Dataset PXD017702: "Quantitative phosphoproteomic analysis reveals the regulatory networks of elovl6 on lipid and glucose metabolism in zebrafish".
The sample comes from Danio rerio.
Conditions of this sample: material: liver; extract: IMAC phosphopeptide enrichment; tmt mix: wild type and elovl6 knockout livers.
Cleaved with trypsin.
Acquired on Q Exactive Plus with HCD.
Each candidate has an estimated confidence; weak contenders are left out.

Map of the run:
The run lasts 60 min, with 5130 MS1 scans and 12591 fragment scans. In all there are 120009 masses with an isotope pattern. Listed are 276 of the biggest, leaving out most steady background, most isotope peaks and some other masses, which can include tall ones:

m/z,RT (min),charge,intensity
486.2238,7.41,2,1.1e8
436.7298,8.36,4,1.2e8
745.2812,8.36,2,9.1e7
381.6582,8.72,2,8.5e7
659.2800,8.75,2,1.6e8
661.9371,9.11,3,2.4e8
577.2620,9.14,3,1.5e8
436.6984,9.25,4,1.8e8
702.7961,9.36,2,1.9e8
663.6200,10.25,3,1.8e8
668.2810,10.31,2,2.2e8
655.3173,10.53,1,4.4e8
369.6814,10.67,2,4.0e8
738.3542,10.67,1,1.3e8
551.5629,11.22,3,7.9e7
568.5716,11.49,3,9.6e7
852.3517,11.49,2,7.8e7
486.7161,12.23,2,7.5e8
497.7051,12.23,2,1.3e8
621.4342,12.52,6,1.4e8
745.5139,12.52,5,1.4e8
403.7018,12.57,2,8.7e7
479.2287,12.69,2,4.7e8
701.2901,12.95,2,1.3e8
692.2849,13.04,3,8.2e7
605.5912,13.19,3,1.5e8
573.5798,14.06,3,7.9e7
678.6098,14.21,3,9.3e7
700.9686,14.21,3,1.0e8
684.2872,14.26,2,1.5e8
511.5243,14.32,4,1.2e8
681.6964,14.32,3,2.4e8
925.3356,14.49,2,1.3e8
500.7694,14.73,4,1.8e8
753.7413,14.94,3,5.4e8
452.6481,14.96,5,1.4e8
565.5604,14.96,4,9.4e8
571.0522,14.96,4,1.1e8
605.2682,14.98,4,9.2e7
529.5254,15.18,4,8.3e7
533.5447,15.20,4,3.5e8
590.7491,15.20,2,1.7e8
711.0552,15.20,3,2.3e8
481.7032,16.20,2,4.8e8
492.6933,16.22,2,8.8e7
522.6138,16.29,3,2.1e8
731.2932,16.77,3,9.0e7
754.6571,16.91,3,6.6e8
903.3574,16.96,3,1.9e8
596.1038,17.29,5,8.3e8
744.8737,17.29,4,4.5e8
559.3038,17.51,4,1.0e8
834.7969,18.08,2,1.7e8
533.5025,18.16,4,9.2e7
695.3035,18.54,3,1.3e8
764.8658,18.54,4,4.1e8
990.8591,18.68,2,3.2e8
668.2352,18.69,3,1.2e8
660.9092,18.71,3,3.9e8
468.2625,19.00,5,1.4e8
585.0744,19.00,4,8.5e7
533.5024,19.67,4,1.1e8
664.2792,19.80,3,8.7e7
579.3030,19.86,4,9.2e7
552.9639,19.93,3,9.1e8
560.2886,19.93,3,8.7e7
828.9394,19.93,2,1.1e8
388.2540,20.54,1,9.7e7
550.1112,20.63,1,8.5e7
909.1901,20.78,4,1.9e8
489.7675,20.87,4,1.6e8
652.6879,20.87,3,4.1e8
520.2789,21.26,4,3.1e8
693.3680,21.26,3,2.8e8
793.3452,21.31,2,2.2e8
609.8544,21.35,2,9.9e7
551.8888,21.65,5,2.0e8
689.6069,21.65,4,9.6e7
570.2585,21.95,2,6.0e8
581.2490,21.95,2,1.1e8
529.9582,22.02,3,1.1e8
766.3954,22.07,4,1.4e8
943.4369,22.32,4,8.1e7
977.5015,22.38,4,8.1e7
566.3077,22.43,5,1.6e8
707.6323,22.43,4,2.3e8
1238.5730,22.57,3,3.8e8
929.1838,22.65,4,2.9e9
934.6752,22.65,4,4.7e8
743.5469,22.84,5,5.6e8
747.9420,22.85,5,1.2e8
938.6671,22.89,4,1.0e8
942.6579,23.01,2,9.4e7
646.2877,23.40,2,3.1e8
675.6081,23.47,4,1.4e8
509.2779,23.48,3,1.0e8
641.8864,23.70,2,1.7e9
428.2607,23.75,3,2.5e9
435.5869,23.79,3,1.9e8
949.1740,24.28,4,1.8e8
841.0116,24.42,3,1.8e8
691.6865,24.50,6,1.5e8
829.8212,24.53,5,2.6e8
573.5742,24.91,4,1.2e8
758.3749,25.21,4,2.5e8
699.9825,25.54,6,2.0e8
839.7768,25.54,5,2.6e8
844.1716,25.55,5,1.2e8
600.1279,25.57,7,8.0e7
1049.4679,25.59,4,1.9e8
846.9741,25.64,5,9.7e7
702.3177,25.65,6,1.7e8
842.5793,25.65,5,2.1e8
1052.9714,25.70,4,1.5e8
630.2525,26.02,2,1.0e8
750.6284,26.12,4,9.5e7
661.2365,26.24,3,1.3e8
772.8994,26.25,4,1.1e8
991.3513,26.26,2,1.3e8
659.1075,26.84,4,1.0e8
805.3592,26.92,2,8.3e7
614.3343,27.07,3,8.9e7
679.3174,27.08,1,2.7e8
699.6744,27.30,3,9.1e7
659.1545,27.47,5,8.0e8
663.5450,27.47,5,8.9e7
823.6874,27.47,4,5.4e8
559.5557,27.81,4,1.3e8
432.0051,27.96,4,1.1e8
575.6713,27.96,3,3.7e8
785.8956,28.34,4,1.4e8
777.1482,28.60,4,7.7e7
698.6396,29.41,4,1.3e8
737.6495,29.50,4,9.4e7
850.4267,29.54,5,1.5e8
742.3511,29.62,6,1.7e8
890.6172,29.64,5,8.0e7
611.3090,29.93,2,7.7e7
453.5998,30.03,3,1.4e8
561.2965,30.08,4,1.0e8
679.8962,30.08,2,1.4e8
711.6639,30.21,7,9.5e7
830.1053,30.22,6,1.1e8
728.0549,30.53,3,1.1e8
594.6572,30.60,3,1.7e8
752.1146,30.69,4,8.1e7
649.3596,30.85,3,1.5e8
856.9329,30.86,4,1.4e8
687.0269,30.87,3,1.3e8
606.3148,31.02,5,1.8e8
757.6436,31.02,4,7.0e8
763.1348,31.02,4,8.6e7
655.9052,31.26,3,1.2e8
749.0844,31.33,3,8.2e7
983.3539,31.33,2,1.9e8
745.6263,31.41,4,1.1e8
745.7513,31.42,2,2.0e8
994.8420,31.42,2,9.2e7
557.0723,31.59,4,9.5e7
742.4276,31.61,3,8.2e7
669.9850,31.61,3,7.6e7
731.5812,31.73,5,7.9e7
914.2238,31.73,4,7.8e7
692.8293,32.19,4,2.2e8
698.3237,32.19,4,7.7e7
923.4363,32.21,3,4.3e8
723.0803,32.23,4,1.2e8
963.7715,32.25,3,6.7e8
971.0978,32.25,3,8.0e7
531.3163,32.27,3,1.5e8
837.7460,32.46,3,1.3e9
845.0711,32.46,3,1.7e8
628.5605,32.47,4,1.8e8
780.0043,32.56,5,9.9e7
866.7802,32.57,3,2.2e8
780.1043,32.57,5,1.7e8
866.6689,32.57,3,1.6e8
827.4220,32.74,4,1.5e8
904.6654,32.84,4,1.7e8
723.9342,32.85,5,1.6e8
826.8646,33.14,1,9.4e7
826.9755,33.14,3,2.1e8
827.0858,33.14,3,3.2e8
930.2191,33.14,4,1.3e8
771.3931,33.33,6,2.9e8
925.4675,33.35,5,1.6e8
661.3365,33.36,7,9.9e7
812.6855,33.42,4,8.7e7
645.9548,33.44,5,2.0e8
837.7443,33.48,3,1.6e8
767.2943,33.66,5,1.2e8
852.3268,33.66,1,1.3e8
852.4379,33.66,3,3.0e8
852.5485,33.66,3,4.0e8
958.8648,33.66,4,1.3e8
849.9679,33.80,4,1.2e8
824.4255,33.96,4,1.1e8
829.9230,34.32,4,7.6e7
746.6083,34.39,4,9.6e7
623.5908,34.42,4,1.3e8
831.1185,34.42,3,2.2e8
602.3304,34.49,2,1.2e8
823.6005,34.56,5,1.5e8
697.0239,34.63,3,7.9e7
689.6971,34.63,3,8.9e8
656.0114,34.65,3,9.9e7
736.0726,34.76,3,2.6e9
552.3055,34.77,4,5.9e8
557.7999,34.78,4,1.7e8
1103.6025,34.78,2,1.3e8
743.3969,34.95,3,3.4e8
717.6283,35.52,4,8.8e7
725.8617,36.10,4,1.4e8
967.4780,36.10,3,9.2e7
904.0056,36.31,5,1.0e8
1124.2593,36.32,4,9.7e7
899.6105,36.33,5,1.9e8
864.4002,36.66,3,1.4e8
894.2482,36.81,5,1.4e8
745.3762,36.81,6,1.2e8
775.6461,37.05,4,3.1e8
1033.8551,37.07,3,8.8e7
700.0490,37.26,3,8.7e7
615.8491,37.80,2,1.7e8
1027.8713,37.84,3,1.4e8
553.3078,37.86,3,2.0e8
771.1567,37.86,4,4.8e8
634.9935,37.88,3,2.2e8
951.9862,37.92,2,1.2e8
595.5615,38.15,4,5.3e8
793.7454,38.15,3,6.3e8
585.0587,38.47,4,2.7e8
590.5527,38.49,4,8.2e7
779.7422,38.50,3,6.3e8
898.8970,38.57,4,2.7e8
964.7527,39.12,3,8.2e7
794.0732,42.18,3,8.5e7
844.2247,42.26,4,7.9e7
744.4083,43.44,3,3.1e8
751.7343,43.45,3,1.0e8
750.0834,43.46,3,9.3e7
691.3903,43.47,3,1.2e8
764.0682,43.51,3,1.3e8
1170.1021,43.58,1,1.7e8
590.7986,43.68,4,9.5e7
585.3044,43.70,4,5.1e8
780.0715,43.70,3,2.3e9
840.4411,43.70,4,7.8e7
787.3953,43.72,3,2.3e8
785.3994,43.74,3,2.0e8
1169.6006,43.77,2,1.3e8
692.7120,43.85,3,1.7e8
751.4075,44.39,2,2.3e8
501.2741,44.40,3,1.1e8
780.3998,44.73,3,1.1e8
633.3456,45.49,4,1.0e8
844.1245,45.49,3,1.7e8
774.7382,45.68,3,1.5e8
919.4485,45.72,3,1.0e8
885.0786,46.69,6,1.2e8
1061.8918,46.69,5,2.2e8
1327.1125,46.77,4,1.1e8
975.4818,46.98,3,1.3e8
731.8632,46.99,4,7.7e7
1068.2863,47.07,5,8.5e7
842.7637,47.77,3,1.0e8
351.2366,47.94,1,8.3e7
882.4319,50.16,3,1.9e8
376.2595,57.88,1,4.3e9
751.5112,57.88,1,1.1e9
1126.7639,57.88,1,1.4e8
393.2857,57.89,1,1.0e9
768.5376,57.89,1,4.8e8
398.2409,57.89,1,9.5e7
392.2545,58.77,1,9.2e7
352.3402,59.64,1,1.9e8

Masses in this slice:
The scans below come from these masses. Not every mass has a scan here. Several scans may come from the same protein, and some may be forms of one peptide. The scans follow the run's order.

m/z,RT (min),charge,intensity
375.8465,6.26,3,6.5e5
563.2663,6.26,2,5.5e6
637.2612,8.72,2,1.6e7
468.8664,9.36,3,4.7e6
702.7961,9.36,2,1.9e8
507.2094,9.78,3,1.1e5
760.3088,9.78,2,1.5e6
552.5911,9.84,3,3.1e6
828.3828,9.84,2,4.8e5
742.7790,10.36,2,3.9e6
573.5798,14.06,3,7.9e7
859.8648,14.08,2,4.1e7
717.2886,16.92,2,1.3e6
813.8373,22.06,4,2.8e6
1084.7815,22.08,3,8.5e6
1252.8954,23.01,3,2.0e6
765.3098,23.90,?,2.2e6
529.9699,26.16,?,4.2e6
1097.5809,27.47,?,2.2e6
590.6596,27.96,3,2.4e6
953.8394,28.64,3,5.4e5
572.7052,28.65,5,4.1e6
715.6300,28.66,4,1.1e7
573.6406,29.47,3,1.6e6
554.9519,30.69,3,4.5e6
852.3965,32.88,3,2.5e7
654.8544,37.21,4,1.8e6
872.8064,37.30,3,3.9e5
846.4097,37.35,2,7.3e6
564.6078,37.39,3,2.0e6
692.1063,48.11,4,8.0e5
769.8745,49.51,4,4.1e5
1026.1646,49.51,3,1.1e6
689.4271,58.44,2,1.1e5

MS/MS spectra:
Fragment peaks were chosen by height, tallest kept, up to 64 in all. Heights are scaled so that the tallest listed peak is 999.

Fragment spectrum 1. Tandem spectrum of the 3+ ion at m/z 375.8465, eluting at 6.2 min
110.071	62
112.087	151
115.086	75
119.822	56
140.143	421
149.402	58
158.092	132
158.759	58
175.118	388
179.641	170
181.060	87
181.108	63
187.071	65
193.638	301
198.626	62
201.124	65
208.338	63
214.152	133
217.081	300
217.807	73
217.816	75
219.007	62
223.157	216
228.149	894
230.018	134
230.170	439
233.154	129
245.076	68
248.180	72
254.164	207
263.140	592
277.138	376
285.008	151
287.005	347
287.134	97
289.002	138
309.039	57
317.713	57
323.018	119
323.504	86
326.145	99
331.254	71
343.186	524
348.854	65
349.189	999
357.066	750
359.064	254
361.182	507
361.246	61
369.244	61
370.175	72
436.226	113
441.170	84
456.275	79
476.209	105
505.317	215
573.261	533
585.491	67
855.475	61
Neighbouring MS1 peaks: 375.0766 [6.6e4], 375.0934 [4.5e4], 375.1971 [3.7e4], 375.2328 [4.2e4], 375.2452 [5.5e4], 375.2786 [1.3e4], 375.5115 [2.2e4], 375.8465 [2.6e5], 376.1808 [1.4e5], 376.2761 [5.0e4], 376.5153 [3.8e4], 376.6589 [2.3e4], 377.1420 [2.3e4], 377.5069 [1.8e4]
What each peak is: 228.149 is b2-H3PO4++ | 573.261 is y5+ | 343.186 is precursor-H3PO4+++ | 361.182 is y3+ | 230.170 is intact tag | 175.118 is y1+ | 277.138 is b2++ | 193.638 is b1++ | 112.087 is Imm-R-NH3 | 158.092 is y1-NH3+ | 476.209 is y4+ | 287.134 is y5++
Candidate: (tmt)-RS(ph)PDGER (almost certain, 99%)

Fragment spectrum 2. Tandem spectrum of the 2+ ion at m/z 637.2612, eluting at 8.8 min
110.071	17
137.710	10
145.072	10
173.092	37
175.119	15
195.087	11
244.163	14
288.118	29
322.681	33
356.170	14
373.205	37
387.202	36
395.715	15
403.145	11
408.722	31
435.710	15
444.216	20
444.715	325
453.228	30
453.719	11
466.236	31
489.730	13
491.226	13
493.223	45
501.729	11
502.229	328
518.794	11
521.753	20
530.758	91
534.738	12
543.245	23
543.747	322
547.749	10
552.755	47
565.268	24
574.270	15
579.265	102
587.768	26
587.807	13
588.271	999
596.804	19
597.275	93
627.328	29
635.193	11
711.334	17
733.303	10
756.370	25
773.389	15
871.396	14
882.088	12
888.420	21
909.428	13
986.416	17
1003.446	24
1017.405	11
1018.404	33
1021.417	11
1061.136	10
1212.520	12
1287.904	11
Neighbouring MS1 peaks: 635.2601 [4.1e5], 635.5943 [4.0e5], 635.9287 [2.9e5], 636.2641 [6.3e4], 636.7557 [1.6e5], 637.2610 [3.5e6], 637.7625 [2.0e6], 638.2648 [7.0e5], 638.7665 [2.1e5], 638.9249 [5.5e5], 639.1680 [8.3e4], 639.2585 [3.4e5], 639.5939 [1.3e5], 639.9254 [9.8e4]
What each peak is: 588.271 is precursor-H3PO4++ | 502.229 is b6++ | 444.715 is b5++ | 543.747 is b7-H3PO4++ | 493.223 is b6-H2O++ | 173.092 is y2-H3PO4+ | 387.202 is b4++ | 288.118 is y3-H3PO4+ | 627.328 is b3-NH3+ | 756.370 is b4-NH3+ | 1003.446 is b6+ | 888.420 is b5+ | 986.416 is b6-NH3+ | 773.389 is b4+ | 435.710 is b5-H2O++ | 871.396 is b5-NH3+ | 403.145 is y4-H3PO4+
Candidate: (tmt)-REEEDDT(ph)A (about even, 45%)

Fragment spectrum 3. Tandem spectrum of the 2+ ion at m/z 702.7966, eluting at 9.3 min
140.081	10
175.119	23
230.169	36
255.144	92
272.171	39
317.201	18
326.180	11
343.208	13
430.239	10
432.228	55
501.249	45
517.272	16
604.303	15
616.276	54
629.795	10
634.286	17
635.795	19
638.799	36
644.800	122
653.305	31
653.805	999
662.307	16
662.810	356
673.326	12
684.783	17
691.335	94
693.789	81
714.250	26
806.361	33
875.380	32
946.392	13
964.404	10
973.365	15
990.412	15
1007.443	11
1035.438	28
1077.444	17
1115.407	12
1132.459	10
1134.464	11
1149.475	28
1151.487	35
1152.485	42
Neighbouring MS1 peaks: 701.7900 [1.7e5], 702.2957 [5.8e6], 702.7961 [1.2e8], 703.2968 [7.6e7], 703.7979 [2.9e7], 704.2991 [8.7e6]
What each peak is: 653.805 is precursor-H3PO4++ | 691.335 is y7+ | 255.144 is y2-NH3+ | 693.789 is precursor-H2O++ | 432.228 is b2+ | 616.276 is b4-H3PO4+ | 501.249 is b3-H3PO4+ | 272.171 is y2+ | 230.169 is intact tag | 806.361 is y8+ | 875.380 is y9-H3PO4+ | 1035.438 is b9-H3PO4+ | 714.250 is b4+ | 175.119 is y1+ | 317.201 is b1+ | 517.272 is y5+ | 604.303 is y6+ | 973.365 is y9+ | 990.412 is y10-H3PO4+ | 343.208 is y3+ | 673.326 is y7-H2O+ | 1115.407 is b9-H2O+ | 326.180 is y3-NH3+ | 964.404 is b8-H3PO4+ | 430.239 is y4+
Candidate: (tmt)-SDS(ph)DSSSSAPR (almost certain, 99%)

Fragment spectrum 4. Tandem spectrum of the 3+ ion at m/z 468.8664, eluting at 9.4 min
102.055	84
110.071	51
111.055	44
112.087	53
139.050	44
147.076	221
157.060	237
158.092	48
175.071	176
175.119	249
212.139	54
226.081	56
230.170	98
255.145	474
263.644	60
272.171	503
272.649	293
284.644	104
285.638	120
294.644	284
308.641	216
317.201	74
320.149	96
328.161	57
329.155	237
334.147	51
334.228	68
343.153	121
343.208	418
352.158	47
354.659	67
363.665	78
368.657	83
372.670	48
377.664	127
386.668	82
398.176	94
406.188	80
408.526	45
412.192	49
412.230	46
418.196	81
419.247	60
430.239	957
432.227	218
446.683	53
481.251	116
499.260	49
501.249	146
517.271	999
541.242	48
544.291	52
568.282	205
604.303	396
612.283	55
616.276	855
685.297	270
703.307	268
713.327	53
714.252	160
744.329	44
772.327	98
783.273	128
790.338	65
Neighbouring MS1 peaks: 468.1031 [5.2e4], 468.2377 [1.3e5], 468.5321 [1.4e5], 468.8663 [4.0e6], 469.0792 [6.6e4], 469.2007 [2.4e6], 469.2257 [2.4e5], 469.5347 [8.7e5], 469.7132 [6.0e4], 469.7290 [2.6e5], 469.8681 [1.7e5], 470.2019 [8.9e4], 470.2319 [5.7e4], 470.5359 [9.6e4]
The same neutral mass as scan 3, at another charge and at about the same time. Shared peaks include scan 3's b2+, b4+, y1+, y2+, y3+, y4+, y5+ and y6+.
What each peak is: 517.271 is y5+ | 430.239 is y4+ | 616.276 is b4-H3PO4+ | 272.171 is y2+ | 255.145 is y2-NH3+ | 343.208 is y3+ | 604.303 is y6+ | 703.307 is b5-H3PO4+ | 175.119 is y1+ | 157.060 is int. SS-H2O | 147.076 is int. SS-CO | 432.227 is b2+ | 175.071 is int. SS | 714.252 is b4+ | 501.249 is b3-H3PO4+ | 783.273 is b5-H2O+ | 230.170 is intact tag | 317.201 is b1+ | 790.338 is b6-H3PO4+ | 112.087 is Imm-R-NH3 | 499.260 is y5-H2O+ | 158.092 is y1-NH3+ | 412.230 is y4-H2O+
Candidate: (tmt)-SDS(ph)DSSSSAPR (almost certain, 99%)

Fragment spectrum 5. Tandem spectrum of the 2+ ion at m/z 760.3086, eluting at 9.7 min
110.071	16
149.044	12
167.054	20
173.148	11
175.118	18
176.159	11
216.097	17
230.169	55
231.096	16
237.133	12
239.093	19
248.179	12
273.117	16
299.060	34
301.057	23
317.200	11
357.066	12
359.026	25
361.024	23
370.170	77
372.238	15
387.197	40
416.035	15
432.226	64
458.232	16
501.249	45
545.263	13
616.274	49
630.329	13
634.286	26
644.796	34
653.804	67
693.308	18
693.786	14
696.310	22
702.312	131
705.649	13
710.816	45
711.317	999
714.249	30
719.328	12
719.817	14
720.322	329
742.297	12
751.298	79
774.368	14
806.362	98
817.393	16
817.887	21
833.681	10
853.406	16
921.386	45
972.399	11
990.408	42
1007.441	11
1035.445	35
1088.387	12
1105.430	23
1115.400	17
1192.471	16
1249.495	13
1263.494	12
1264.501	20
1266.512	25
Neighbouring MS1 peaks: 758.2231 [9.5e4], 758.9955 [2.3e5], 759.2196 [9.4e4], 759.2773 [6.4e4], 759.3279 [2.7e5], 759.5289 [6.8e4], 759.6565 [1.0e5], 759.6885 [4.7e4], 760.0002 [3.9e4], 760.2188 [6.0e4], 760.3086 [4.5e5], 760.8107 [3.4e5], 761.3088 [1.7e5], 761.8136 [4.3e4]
Compared with scan 3, this peptide measures about 115.02 Da heavier. Shared peaks include scan 3's b1+, b2+ and b4+. Shifted by that mass: that scan's y2+ to 387.197 (y3+ here), y3+ to 458.232 (y4+ here), y4+ to 545.263 (y5+ here), y6+ to 719.328 (y7+ here), y7+ to 806.362 (y8+ here).
What each peak is: 711.317 is precursor-H3PO4++ | 806.362 is y8+ | 751.298 is precursor-H2O++ | 370.170 is y3-NH3+ | 432.226 is b2+ | 230.169 is intact tag | 616.274 is b4-H3PO4+ | 501.249 is b3-H3PO4+ | 921.386 is y9+ | 990.408 is y10-H3PO4+ | 387.197 is y3+ | 1035.445 is b9-H3PO4+ | 644.796 is b11-H3PO4++ | 714.249 is b4+ | 1105.430 is y11-H3PO4+ | 1115.400 is b9-H2O+ | 273.117 is y2-NH3+ | 458.232 is y4+ | 693.786 is b11++ | 545.263 is y5+ | 1088.387 is y10+ | 719.328 is y7+ | 317.200 is b1+
Candidate: (tmt)-SDS(ph)DSSSSAPRD (almost certain, 99%)

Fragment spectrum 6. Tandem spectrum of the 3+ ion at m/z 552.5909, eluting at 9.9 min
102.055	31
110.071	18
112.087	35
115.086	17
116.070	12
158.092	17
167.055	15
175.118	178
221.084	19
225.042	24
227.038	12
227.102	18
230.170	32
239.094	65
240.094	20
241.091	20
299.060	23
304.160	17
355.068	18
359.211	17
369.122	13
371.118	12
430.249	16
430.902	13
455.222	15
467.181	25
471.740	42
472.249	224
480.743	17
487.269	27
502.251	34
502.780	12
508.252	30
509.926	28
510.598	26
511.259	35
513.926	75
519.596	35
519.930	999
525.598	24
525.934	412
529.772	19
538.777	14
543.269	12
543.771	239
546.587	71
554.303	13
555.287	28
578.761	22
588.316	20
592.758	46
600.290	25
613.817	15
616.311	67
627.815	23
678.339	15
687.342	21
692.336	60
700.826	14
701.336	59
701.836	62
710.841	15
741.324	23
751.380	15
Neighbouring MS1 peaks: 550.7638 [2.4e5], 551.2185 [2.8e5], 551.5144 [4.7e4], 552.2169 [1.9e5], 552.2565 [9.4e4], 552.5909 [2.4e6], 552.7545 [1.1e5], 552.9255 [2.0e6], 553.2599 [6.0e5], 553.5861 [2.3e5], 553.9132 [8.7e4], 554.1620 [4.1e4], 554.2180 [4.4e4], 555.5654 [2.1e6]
What each peak is: 519.930 is precursor-H3PO4+++ | 543.771 is b9-H3PO4++ | 472.249 is y4+ | 175.118 is y1+ | 546.587 is precursor-H2O+++ | 616.311 is b4+ | 692.336 is b12-H3PO4++ | 592.758 is b9++ | 471.740 is y9-H3PO4++ | 112.087 is Imm-R-NH3 | 502.251 is b8++ | 230.170 is intact tag | 102.055 is Imm-E | 555.287 is y5-H3PO4+ | 487.269 is b3+ | 600.290 is y12-H3PO4++ | 627.815 is b11-H3PO4++ | 741.324 is b12++ | 588.316 is a4+ | 304.160 is y2+ | 359.211 is b1+ | 158.092 is y1-NH3+ | 430.249 is b2+ | 455.222 is y4-NH3+
Candidate: (tmt)-EAGESSGRT(ph)PAER (highly likely, 95%)

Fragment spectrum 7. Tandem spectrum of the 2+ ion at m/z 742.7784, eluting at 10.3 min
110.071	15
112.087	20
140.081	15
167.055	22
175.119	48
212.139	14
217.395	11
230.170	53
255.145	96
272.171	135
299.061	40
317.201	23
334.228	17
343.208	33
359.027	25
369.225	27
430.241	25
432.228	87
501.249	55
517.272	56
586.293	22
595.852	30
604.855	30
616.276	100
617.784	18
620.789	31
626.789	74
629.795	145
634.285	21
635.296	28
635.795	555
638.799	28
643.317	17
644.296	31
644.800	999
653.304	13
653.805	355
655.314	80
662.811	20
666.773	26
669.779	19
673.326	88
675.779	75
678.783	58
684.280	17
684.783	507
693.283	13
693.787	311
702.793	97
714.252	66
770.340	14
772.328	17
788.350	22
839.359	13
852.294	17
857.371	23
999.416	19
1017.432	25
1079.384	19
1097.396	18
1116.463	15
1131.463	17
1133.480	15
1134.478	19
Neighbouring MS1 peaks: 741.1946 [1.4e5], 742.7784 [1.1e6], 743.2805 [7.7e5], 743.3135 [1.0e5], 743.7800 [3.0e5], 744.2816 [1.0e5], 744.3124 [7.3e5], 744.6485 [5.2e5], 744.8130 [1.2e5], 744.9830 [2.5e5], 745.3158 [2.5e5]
Compared with scan 3, this peptide measures about 79.96 Da heavier. Recurring here: that scan's b1+, b2+, b4+, y1+, y2+, y3+, y4+ and y5+.
What each peak is: 693.787 is precursor-H3PO4++ | 272.171 is y2+ | 616.276 is b4-H3PO4+ | 255.145 is y2-NH3+ | 673.326 is y7-H3PO4+ | 432.228 is b2+ | 714.252 is b4+ | 517.272 is y5+ | 501.249 is b3-H3PO4+ | 230.170 is intact tag | 175.119 is y1+ | 343.208 is y3+ | 430.241 is y4+ | 317.201 is b1+ | 788.350 is y8-H3PO4+ | 586.293 is y6-H3PO4+ | 112.087 is Imm-R-NH3
Candidate: (tmt)-SDS(ph)DSS(ph)SSAPR (highly likely, 85%) or (tmt)-SDS(ph)DS(ph)SSSAPR (less likely, 10%)
The peaks do not settle the modification site.

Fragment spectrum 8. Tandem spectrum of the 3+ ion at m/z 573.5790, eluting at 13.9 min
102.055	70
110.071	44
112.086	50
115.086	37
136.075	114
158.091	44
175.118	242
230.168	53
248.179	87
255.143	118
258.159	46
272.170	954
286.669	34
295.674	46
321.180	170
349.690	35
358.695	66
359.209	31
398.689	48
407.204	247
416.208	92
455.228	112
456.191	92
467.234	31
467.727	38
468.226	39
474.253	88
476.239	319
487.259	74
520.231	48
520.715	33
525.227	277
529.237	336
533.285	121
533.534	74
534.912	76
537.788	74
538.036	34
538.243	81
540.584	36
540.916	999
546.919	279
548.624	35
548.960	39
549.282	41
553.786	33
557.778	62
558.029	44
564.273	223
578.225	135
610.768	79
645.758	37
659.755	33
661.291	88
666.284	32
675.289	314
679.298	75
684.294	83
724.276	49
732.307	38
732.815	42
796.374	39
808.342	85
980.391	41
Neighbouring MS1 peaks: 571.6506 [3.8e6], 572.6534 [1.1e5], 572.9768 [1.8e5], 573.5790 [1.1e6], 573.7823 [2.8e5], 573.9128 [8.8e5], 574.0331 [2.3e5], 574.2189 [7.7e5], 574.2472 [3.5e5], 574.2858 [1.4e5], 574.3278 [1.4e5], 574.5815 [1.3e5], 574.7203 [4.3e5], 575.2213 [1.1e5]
What each peak is: 540.916 is precursor-H3PO4+++ | 272.170 is y2+ | 529.237 is b8-H3PO4++ | 675.289 is b10-H3PO4++ | 407.204 is b6-H3PO4++ | 175.118 is y1+ | 564.273 is y4+ | 321.180 is b4-H3PO4++ | 578.225 is b8++ | 255.143 is y2-NH3+ | 136.075 is Imm-Y | 456.191 is b6++ | 661.291 is y5-H2O+ | 808.342 is y6+ | 610.768 is b9-H3PO4++ | 679.298 is y5+ | 102.055 is Imm-E | 230.168 is intact tag | 112.086 is Imm-R-NH3 | 724.276 is b10++ | 258.159 is b2++ | 158.091 is y1-NH3+ | 980.391 is y8+ | 349.690 is b5-H3PO4++ | 286.669 is b3++ | 520.715 is b7++ | 659.755 is b9++ | 359.209 is b1+
Candidate: (tmt)-ERGS(ph)GDEDYEPR (almost certain, 99%)

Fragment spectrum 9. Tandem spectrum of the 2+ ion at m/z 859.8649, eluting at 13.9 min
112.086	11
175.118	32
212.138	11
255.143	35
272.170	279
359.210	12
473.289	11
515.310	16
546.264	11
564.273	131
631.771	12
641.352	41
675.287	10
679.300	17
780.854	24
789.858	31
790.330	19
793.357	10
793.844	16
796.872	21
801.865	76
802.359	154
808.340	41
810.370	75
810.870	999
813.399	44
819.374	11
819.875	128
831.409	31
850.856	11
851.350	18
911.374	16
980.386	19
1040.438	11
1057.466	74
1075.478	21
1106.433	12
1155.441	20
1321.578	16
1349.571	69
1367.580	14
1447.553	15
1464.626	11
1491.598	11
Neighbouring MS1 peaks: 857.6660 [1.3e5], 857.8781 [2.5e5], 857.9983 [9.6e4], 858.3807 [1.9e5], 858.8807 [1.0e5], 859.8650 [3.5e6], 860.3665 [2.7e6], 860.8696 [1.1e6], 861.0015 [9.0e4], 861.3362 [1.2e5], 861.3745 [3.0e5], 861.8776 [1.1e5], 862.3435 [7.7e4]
Same neutral mass as scan 8, in a different charge state and at about the same time. Shared peaks include that scan's b1+, y1+, y2+, y4+, y5+, y6+ and y8+.
What each peak is: 810.870 is precursor-H3PO4++ | 272.170 is y2+ | 564.273 is y4+ | 1057.466 is b8-H3PO4+ | 1349.571 is b10-H3PO4+ | 813.399 is b6-H3PO4+ | 808.340 is y6+ | 641.352 is b4-H3PO4+ | 255.143 is y2-NH3+ | 175.118 is y1+ | 1155.441 is b8+ | 790.330 is y6-H2O+ | 980.386 is y8+ | 851.350 is precursor-NH3++ | 679.300 is y5+ | 515.310 is b2+ | 911.374 is b6+ | 1447.553 is b10+ | 1106.433 is y10-H3PO4+ | 631.771 is y11-H3PO4++ | 359.210 is b1+ | 546.264 is y4-H2O+ | 850.856 is precursor-H2O++ | 112.086 is Imm-R-NH3 | 675.287 is b10-H3PO4++
Candidate: (tmt)-ERGS(ph)GDEDYEPR (almost certain, 99%)

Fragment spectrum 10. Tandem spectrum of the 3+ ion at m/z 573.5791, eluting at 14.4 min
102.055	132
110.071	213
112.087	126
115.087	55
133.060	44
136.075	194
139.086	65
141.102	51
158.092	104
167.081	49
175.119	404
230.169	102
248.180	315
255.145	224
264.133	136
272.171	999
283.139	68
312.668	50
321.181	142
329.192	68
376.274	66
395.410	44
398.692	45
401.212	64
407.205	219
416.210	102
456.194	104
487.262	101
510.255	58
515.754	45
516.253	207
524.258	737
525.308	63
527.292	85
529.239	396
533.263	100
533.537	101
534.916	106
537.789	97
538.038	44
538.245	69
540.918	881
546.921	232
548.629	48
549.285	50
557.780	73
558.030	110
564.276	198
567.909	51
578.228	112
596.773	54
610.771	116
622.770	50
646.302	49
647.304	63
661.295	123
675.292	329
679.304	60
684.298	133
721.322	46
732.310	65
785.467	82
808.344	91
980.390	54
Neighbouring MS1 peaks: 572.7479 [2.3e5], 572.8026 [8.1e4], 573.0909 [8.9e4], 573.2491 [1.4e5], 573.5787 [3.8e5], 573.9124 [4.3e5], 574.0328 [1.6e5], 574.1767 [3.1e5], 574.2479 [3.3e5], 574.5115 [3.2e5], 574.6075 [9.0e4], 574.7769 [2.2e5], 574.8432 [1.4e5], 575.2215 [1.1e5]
The same neutral mass as scan 9, in a different charge state and at about the same time. Recurring here: that scan's y1+, y2+, y4+, y5+, y6+ and y8+.
What each peak is: 272.171 is y2+ | 540.918 is precursor-H3PO4+++ | 175.119 is y1+ | 529.239 is b8-H3PO4++ | 675.292 is b10-H3PO4++ | 255.145 is y2-NH3+ | 407.205 is b6-H3PO4++ | 564.276 is y4+ | 136.075 is Imm-Y | 321.181 is b4-H3PO4++ | 102.055 is Imm-E | 112.087 is Imm-R-NH3 | 661.295 is y5-H2O+ | 610.771 is b9-H3PO4++ | 578.228 is b8++ | 158.092 is y1-NH3+ | 456.194 is b6++ | 230.169 is intact tag | 808.344 is y6+ | 401.212 is y3+ | 679.304 is y5+ | 980.390 is y8+ | 721.322 is b4-H2O+
Candidate: (tmt)-ERGS(ph)GDEDYEPR (almost certain, 99%)

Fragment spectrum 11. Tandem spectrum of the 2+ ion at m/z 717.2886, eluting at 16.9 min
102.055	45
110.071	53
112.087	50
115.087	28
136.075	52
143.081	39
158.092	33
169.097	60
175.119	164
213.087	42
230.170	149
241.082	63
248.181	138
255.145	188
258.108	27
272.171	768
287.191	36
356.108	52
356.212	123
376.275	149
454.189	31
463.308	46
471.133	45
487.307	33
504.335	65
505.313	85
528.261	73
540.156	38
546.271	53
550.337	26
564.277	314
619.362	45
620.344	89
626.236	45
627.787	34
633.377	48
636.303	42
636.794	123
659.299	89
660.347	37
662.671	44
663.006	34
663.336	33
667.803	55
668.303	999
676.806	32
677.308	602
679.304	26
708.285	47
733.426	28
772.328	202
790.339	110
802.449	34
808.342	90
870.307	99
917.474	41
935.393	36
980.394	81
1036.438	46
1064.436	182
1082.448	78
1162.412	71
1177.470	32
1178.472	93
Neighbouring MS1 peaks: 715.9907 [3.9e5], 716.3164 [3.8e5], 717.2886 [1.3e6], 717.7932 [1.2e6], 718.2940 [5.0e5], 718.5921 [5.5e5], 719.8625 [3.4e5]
Relative to scan 8, the neutral mass is about 285.15 Da lighter. Recurring here: scan 8's y1+, y2+, y4+, y5+, y6+ and y8+.
What each peak is: 668.303 is precursor-H3PO4++ | 272.171 is y2+ | 564.277 is y4+ | 772.328 is b6-H3PO4+ | 255.145 is y2-NH3+ | 1064.436 is b8-H3PO4+ | 175.119 is y1+ | 230.170 is intact tag | 356.212 is b2-H3PO4+ | 790.339 is y6-H2O+ | 870.307 is b6+ | 808.342 is y6+ | 980.394 is y8+ | 528.261 is b4-H3PO4+ | 1162.412 is b8+ | 546.271 is y4-H2O+ | 136.075 is Imm-Y | 112.087 is Imm-R-NH3 | 708.285 is precursor-H2O++ | 626.236 is b4+ | 102.055 is Imm-E | 287.191 is b1+ | 935.393 is b7-H3PO4+ | 158.092 is y1-NH3+ | 454.189 is b2+ | 679.304 is y5+
Candidate: (tmt)-GS(ph)GDEDYEPR (highly likely, 90%)

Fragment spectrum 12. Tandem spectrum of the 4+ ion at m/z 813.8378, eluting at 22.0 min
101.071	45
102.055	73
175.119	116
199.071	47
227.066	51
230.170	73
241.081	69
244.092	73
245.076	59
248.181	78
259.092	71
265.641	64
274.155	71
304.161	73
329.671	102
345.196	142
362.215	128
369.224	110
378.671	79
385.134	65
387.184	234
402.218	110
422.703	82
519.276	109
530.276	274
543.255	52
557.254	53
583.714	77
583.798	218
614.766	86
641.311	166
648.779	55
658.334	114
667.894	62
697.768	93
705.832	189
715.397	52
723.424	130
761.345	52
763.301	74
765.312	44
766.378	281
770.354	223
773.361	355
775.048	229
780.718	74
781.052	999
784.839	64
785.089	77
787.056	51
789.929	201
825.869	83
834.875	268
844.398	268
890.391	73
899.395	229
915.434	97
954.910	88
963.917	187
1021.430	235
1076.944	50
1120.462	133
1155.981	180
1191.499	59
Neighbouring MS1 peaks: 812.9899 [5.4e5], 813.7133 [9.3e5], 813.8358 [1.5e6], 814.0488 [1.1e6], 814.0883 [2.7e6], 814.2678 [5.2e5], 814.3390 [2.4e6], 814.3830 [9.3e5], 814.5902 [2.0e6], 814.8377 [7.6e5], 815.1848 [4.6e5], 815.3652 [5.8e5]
What each peak is: 773.361 is b5+ | 530.276 is b3+ | 834.875 is y14++ | 844.398 is b6+ | 1021.430 is y17++ | 899.395 is y15++ | 770.354 is y13++ | 583.798 is y10++ | 705.832 is y12++ | 963.917 is y16++ | 1155.981 is y20-H3PO4++ | 641.311 is y11++ | 345.196 is b1+ | 1120.462 is y19-H3PO4++ | 723.424 is y6+ | 362.215 is y6++ | 175.119 is y1+ | 658.334 is b4+ | 402.218 is b2+ | 369.224 is y3+ | 519.276 is y9++ | 915.434 is b7+ | 954.910 is y16-H2O++ | 825.869 is y14-H2O++ | 890.391 is y15-H2O++ | 230.170 is intact tag | 102.055 is Imm-E | 244.092 is int. QD | 259.092 is int. EE | 241.081 is int. EE-H2O | 1191.499 is y21-H3PO4++ | 245.076 is int. ED | 761.345 is y13-H2O++ | 227.066 is int. ED-H2O | 1076.944 is y18-H2O++ | 101.071 is Imm-Q
Candidate: (tmt)-N(deam)GQQDAAS(ph)EDEEEEEDEAQDTPRPPR (highly likely, 90%)

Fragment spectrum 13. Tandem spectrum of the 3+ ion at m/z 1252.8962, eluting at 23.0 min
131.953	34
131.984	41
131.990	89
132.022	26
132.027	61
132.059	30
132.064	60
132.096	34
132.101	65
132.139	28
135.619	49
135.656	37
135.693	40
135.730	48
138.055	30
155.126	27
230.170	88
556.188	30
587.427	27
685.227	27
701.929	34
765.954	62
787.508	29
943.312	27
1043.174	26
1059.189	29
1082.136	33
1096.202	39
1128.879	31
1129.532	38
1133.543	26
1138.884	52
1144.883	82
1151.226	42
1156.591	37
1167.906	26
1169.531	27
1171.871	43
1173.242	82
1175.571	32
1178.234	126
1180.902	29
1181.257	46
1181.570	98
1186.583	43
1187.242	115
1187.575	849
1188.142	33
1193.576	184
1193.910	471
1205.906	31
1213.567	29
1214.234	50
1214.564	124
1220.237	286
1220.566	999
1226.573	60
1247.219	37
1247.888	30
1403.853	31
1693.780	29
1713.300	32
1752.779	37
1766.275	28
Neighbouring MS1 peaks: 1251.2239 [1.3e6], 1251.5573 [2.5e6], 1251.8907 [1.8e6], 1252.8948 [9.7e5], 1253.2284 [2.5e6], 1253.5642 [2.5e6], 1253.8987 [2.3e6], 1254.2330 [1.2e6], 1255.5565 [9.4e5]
What each peak is: nothing assigned
Candidate: no reliable match

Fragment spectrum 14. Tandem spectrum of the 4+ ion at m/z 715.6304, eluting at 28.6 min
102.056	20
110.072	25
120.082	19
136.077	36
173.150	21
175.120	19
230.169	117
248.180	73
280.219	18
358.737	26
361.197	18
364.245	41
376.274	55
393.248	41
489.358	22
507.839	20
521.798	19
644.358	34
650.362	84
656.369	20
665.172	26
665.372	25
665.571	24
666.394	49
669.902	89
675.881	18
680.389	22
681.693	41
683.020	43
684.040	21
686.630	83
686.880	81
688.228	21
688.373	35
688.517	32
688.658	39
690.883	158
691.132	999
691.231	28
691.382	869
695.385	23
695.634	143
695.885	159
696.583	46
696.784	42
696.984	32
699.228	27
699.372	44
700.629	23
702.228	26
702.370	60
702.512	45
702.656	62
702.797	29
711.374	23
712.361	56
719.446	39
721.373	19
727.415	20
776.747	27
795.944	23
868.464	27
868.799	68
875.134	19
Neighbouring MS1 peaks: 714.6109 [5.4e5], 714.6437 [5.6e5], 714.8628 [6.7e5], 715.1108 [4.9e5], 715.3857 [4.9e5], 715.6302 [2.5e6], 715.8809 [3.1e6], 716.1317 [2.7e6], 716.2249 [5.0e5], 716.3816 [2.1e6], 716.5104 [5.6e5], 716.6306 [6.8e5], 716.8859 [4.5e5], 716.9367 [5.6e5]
What each peak is: 691.132 is precursor-H3PO4++++ | 691.382 is precursor-H3PO4++++ M+1 | 230.169 is intact tag | 669.902 is y7++ | 712.361 is b8-H3PO4++ | 376.274 is y1+ | 393.248 is b3-H3PO4++ | 719.446 is y4+ | 358.737 is b2++ | 110.072 is Imm-H | 711.374 is precursor-NH3++++ | 795.944 is y9++ | 489.358 is y2+ | 727.415 is y8++ | 102.056 is Imm-E | 120.082 is Imm-F | 521.798 is b5-H3PO4++
Candidate: (tmt)-K(tmt)ES(ph)QEEHDFK(tmt)DTELK(tmt) (almost certain, 99%)

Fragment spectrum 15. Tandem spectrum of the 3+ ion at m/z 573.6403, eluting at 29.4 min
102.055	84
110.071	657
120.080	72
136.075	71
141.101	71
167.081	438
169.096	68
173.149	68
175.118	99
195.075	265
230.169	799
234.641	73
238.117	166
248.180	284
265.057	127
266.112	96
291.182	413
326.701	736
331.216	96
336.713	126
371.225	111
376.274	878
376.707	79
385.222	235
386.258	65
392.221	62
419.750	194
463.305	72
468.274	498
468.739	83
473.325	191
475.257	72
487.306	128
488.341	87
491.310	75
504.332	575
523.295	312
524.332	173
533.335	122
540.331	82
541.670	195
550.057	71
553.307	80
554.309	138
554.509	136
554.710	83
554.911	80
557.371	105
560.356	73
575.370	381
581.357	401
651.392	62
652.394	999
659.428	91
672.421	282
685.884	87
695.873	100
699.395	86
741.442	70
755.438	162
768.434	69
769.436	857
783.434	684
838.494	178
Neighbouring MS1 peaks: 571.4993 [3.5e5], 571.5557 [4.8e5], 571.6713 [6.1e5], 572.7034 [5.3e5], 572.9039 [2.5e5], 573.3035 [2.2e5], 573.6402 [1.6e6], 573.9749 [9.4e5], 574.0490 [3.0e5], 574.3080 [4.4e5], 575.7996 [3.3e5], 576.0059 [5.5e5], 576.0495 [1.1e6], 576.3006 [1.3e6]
What each peak is: 652.394 is b4+ | 376.274 is y1+ | 230.169 is intact tag | 326.701 is b4++ | 783.434 is b5+ | 110.071 is Imm-H | 504.332 is y2+ | 468.274 is b2+ | 291.182 is b3++ | 581.357 is b3+ | 575.370 is y3+ | 672.421 is y4+ | 419.750 is y6-H3PO4++ | 838.494 is y6-H3PO4+ | 755.438 is a5+ | 487.306 is y2-NH3+ | 265.057 is int. PS(ph) | 336.713 is y4++ | 371.225 is y5-H3PO4++ | 331.216 is b1+ | 468.739 is y6++ | 234.641 is b2++ | 475.257 is b7-H3PO4++ | 141.101 is int. PA-CO | 741.442 is y5-H3PO4+ | 169.096 is int. PA | 392.221 is b5++
Candidate: (tmt)-THLAMPS(ph)PAQK(tmt) (almost certain, 99%)

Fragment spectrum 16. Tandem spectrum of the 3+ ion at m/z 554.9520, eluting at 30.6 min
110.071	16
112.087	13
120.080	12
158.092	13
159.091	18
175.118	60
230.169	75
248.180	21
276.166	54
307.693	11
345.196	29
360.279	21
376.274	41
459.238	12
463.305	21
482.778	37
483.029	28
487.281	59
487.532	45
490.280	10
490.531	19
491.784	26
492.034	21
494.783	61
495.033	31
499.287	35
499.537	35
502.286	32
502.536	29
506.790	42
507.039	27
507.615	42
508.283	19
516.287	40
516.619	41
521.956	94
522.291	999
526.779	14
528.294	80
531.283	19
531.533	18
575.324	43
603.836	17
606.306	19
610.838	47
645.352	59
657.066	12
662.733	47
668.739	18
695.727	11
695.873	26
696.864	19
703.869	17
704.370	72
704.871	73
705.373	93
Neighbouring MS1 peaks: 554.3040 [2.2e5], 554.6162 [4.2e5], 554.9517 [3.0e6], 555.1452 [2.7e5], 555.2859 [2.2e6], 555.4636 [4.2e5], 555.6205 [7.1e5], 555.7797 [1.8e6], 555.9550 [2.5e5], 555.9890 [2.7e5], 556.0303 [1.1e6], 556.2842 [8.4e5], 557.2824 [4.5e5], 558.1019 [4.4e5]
What each peak is: 522.291 is precursor-H3PO4+++ | 230.169 is intact tag | 175.118 is y1+ | 645.352 is b7-H3PO4++ | 276.166 is y2+ | 610.838 is y8-H3PO4++ | 575.324 is b5++ | 345.196 is b1+ | 695.873 is b8-H3PO4++ | 606.306 is b3+ | 159.091 is Imm-W | 603.836 is b6++ | 112.087 is Imm-R-NH3 | 158.092 is y1-NH3+ | 459.238 is b2+ | 120.080 is Imm-F
Candidate: (tmt)-DNFWK(tmt)GT(ph)TR (almost certain, 98%)

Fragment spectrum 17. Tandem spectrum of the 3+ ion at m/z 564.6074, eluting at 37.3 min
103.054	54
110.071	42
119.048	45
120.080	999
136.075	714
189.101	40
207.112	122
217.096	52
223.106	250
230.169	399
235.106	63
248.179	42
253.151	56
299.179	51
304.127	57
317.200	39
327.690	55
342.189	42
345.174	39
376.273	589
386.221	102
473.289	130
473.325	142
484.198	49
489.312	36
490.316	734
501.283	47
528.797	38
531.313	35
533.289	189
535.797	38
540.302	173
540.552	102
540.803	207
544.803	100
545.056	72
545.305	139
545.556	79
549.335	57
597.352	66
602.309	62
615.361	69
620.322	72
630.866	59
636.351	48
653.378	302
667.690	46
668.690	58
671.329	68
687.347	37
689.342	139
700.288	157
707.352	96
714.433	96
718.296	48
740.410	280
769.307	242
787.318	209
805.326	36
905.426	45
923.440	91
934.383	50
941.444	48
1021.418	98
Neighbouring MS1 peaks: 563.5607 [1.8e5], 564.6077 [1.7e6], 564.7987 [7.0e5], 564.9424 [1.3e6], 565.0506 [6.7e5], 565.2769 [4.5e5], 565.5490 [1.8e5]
What each peak is: 120.080 is Imm-F | 490.316 is y2+ | 136.075 is Imm-Y | 376.273 is y1+ | 230.169 is intact tag | 653.378 is y3+ | 740.410 is y4+ | 787.318 is b5-H2O+ | 533.289 is b3-H3PO4+ | 700.288 is b4-H2O+ | 473.289 is y2-NH3+ | 207.112 is int. FS-CO | 386.221 is b2-H3PO4+ | 1021.418 is b7-H2O+ | 707.352 is b5-H3PO4+ | 620.322 is b4-H3PO4+ | 235.106 is int. FS | 217.096 is int. FS-H2O | 934.383 is b6-H2O+ | 484.198 is b2+ | 718.296 is b4+ | 941.444 is b7-H3PO4+ | 636.351 is y3-NH3+ | 317.200 is b1+ | 805.326 is b5+
Candidate: (tmt)-SS(ph)FSSFSYNK(tmt) (highly likely, 95%)

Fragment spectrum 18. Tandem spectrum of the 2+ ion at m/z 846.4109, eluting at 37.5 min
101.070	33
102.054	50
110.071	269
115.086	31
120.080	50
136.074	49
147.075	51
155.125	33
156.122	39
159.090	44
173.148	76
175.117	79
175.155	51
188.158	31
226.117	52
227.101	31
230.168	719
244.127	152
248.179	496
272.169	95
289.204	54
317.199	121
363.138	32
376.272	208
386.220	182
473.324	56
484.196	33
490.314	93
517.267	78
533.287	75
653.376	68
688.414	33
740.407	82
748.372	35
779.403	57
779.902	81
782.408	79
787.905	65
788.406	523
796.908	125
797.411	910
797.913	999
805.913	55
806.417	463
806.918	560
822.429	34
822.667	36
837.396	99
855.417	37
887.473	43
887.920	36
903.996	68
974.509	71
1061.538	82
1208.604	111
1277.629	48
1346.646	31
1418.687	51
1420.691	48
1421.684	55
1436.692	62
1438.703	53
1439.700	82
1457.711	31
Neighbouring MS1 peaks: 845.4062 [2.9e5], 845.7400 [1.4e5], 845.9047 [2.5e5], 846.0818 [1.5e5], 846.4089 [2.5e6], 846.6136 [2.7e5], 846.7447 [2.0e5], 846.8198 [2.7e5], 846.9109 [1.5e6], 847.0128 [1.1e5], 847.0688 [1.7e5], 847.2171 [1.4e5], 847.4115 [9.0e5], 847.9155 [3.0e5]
The same neutral mass as scan 17, in a different charge state and at about the same time. The peaks in common include scan 17's b1+, b2+, y1+, y2+, y3+ and y4+.
What each peak is: 797.913 is precursor-H3PO4++ M+1 | 797.411 is precursor-H3PO4++ | 230.168 is intact tag | 376.272 is y1+ | 386.220 is b2-H3PO4+ | 317.199 is b1+ | 1208.604 is y8+ | 837.396 is precursor-H2O++ | 490.314 is y2+ | 1061.538 is y7+ | 740.407 is y4+ | 533.287 is b3-H3PO4+ | 974.509 is y6+ | 653.376 is y3+ | 289.204 is a1+ | 120.080 is Imm-F | 136.074 is Imm-Y | 1277.629 is y9-H3PO4+ | 887.473 is y5+ | 484.196 is b2+
Candidate: (tmt)-SS(ph)FSSFSYNK(tmt) (almost certain, 99%)

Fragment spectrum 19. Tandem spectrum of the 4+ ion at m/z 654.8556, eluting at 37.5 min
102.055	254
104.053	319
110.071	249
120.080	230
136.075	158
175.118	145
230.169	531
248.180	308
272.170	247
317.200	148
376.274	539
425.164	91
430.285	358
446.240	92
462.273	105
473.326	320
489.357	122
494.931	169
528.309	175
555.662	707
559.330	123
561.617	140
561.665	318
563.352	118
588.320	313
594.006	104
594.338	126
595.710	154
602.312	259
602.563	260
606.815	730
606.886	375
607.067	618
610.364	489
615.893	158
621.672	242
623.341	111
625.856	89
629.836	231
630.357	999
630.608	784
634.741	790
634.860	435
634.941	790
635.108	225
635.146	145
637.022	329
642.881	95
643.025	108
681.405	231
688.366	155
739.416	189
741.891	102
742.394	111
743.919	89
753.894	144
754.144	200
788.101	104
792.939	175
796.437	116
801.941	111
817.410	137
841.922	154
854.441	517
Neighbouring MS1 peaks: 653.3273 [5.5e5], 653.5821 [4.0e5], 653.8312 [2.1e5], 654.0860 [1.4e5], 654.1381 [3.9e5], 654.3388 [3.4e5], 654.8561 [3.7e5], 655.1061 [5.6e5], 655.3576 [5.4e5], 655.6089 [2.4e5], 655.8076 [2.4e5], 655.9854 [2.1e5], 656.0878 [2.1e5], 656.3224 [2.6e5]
What each peak is: 630.357 is precursor-H3PO4++++ | 630.608 is precursor-H3PO4++++ M+1 | 230.169 is intact tag | 854.441 is b6+ | 610.364 is y5+ | 430.285 is b2+ | 588.320 is y12+++ | 102.055 is Imm-E | 272.170 is y2+ | 681.405 is y10-H3PO4++ | 120.080 is Imm-F | 739.416 is b5+ | 317.200 is b1+ | 175.118 is y1+ | 742.394 is b11++ M+1 | 741.891 is b11++ | 425.164 is int. PPDD
Candidate: (tmt)-SLPPDDFRPVEK(tmt)S(ph)PQLPR (almost certain, 99%)

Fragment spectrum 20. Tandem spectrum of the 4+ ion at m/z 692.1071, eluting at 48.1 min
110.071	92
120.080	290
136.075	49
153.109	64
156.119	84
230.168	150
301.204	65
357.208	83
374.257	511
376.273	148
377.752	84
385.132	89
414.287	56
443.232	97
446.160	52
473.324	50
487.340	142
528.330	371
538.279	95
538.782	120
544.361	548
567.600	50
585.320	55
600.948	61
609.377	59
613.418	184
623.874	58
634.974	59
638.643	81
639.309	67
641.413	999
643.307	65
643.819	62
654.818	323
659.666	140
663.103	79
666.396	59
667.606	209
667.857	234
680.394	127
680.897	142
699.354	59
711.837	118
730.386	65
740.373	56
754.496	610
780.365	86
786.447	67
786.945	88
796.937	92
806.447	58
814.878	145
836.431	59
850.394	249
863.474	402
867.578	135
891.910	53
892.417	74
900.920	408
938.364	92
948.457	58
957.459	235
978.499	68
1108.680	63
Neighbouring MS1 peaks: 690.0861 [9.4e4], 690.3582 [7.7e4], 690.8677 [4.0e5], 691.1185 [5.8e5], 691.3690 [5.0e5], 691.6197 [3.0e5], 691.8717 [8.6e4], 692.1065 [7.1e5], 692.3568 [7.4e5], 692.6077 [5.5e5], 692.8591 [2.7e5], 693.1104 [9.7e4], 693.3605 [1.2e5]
What each peak is: nothing assigned
Candidate: unassigned

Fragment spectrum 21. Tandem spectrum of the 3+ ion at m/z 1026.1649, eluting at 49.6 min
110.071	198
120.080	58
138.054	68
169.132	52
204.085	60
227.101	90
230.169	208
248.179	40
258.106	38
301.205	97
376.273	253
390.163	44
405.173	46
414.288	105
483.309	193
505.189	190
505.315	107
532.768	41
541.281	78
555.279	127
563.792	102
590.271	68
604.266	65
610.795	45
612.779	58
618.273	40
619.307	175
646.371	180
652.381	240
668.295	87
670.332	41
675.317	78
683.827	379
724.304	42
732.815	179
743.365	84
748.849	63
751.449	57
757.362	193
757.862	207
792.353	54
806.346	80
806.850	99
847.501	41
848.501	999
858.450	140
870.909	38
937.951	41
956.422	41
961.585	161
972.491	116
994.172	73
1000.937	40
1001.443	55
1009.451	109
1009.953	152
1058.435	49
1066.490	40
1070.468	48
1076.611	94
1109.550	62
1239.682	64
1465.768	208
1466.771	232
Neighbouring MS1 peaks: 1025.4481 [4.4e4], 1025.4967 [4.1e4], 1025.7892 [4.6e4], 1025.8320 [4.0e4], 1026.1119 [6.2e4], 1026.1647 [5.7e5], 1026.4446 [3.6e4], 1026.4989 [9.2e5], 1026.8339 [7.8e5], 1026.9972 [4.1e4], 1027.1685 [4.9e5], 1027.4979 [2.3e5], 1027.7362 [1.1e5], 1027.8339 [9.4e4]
What each peak is: 848.501 is y5+ | 683.827 is b10-H3PO4++ | 376.273 is y1+ | 652.381 is y3+ | 1466.771 is y10+ M+1 | 230.169 is intact tag | 1465.768 is y10+ | 757.862 is b11-H3PO4++ M+1 | 110.071 is Imm-H | 483.309 is b3-H3PO4+ | 757.362 is b11-H3PO4++ | 505.189 is int. PEYD | 646.371 is b4-H3PO4+ | 732.815 is b10++ | 619.307 is b9-H3PO4++ | 961.585 is y6+ | 1009.953 is b15-H3PO4++ M+1 | 858.450 is b6-H3PO4+ | 555.279 is b8-H3PO4++ | 972.491 is b7-H3PO4+ | 1009.451 is b15-H3PO4++ | 505.315 is y2+ | 414.288 is b2+ | 806.850 is b11++ M+1 | 301.205 is b1+ | 1076.611 is y7+ | 227.101 is int. PE | 668.295 is b9++ | 806.346 is b11++ | 604.266 is b8++ | 1239.682 is y8+ | 1109.550 is b8-H3PO4+ | 120.080 is Imm-F | 751.449 is y4+ | 1058.435 is b15++ | 1070.468 is b7+ | 405.173 is int. QEF | 390.163 is int. PEY | 724.304 is b10-NH3++ | 956.422 is b6+ | 618.273 is int. PEYDI | 258.106 is int. QE
Candidate: (tmt)-ALS(ph)YPDNHQEFPEYDIPVFEK(tmt) (almost certain, 99%)

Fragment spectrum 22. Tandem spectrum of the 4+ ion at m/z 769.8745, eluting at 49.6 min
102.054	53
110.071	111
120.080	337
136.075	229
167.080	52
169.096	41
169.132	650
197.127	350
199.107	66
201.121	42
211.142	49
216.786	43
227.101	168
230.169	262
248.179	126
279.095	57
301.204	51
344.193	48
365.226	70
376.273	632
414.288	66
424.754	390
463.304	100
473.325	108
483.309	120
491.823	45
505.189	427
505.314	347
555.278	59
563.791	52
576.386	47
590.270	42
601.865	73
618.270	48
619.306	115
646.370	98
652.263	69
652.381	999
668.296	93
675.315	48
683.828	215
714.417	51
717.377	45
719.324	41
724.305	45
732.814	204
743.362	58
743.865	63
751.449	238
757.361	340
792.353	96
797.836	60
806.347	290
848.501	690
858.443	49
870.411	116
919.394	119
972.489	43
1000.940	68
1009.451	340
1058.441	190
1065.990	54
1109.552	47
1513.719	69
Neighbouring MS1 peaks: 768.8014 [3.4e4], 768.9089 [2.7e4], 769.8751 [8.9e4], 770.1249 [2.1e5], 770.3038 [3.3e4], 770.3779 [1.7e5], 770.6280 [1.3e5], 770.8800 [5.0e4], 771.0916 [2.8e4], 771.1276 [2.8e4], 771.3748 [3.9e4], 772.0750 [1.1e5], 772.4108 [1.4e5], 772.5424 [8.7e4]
Same neutral mass as scan 21, at another charge and at about the same time. Recurring here: scan 21's b10++, b11++, b15++, y1+, y2+, y3+, y4+ and y5+.
What each peak is: 652.381 is y3+ | 848.501 is y5+ | 169.132 is int. PV-CO | 376.273 is y1+ | 505.189 is int. PEYD | 424.754 is y5++ | 197.127 is int. PV | 505.314 is y2+ | 1009.451 is b15-H3PO4++ | 757.361 is b11-H3PO4++ | 120.080 is Imm-F | 806.347 is b11++ | 230.169 is intact tag | 751.449 is y4+ | 136.075 is Imm-Y | 683.828 is b10-H3PO4++ | 732.814 is b10++ | 1058.441 is b15++ | 227.101 is int. PE | 483.309 is b3-H3PO4+ | 919.394 is b13++ | 870.411 is b13-H3PO4++ | 619.306 is b9-H3PO4++ | 110.071 is Imm-H | 646.370 is b4-H3PO4+ | 668.296 is b9++ | 1513.719 is b11-H3PO4+ | 414.288 is b2+ | 199.107 is int. PE-CO | 797.836 is b11-NH3++ | 555.278 is b8-H3PO4++ | 279.095 is int. YD | 1065.990 is b16-H3PO4++ | 102.054 is Imm-E | 301.204 is b1+ | 858.443 is b6-H3PO4+ | 211.142 is int. IP | 344.193 is int. PVF | 618.270 is int. PEYDI | 1109.552 is b8-H3PO4+ | 724.305 is b10-NH3++ | 972.489 is b7-H3PO4+
Candidate: (tmt)-ALS(ph)YPDNHQEFPEYDIPVFEK(tmt) (almost certain, 99%)

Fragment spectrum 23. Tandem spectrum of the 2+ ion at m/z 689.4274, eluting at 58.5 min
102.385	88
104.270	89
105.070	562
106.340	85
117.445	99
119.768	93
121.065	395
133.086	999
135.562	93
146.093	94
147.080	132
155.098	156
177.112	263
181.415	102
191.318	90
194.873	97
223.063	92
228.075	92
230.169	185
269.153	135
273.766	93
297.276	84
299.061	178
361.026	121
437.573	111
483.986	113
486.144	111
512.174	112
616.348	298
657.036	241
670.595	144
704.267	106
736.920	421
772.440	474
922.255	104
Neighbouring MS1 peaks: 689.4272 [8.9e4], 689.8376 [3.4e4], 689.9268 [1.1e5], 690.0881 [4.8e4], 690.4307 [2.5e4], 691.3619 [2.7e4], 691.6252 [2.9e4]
What each peak is: nothing assigned
Candidate: not identified

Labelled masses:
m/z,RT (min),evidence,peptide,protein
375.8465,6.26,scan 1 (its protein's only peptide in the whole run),(tmt)-RS(ph)PDGER,scaf4a (rests on one peptide)
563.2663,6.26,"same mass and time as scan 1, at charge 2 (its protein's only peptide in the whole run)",(tmt)-RS(ph)PDGER,scaf4a (rests on one peptide)
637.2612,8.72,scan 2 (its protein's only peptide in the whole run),(tmt)-REEEDDT(ph)A (only a guess),"dnajc17, if the peptide is right (rests on one peptide)"
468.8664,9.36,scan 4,(tmt)-SDS(ph)DSSSSAPR,cept1a
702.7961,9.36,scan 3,(tmt)-SDS(ph)DSSSSAPR,cept1a
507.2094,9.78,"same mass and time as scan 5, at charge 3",(tmt)-SDS(ph)DSSSSAPRD,cept1a
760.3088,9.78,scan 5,(tmt)-SDS(ph)DSSSSAPRD,cept1a
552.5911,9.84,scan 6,(tmt)-EAGESSGRT(ph)PAER,szt2
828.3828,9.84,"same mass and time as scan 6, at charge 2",(tmt)-EAGESSGRT(ph)PAER,szt2
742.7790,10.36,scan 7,(tmt)-SDS(ph)DSS(ph)SSAPR (site uncertain),cept1a
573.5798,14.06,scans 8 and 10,(tmt)-ERGS(ph)GDEDYEPR,golph3a
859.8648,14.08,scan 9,(tmt)-ERGS(ph)GDEDYEPR,golph3a
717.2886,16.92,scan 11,(tmt)-GS(ph)GDEDYEPR,golph3a
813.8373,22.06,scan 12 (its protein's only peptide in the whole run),(tmt)-N(deam)GQQDAAS(ph)EDEEEEEDEAQDTPRPPR,mcm3 (rests on one peptide)
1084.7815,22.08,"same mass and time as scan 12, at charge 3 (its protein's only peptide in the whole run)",(tmt)-N(deam)GQQDAAS(ph)EDEEEEEDEAQDTPRPPR,mcm3 (rests on one peptide)
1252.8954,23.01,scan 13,unknown,-
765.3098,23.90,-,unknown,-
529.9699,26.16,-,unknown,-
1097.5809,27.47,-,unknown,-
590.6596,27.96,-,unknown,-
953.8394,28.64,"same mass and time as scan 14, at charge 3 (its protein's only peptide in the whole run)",(tmt)-K(tmt)ES(ph)QEEHDFK(tmt)DTELK(tmt),cul9 (rests on one peptide)
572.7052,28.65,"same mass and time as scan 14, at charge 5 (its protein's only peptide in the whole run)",(tmt)-K(tmt)ES(ph)QEEHDFK(tmt)DTELK(tmt),cul9 (rests on one peptide)
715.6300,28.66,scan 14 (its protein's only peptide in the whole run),(tmt)-K(tmt)ES(ph)QEEHDFK(tmt)DTELK(tmt),cul9 (rests on one peptide)
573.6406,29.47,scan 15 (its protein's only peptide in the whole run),(tmt)-THLAMPS(ph)PAQK(tmt),chd7 (rests on one peptide)
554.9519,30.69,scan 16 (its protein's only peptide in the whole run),(tmt)-DNFWK(tmt)GT(ph)TR,ilk (rests on one peptide)
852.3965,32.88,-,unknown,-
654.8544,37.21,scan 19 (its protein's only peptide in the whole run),(tmt)-SLPPDDFRPVEK(tmt)S(ph)PQLPR,myef2 (rests on one peptide)
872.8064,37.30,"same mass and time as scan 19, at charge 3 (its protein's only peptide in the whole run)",(tmt)-SLPPDDFRPVEK(tmt)S(ph)PQLPR,myef2 (rests on one peptide)
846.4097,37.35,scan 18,(tmt)-SS(ph)FSSFSYNK(tmt),szt2
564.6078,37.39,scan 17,(tmt)-SS(ph)FSSFSYNK(tmt),szt2
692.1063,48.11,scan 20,unknown,-
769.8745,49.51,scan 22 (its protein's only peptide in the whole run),(tmt)-ALS(ph)YPDNHQEFPEYDIPVFEK(tmt),map3k2 (rests on one peptide)
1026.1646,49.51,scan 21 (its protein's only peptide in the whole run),(tmt)-ALS(ph)YPDNHQEFPEYDIPVFEK(tmt),map3k2 (rests on one peptide)
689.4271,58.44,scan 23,unknown,-

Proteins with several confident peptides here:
- Scans 3, 4, 5 and 7: 2 peptides of Choline/ethanolaminephosphotransferase 1 (cept1a, B8JLM0). These scans cover residues 12-23 of its 426 residues.
- Scans 6, 17 and 18: 2 peptides of KICSTOR complex protein SZT2 isoform X1 (szt2, A0AC58JT36). These scans cover residues 3127-3136 and 3436-3448 of its 3666 residues.
- Scans 8, 9, 10 and 11: 2 peptides of Golgi phosphoprotein 3 (golph3a, Q503S3). These scans cover residues 28-39 of its 295 residues.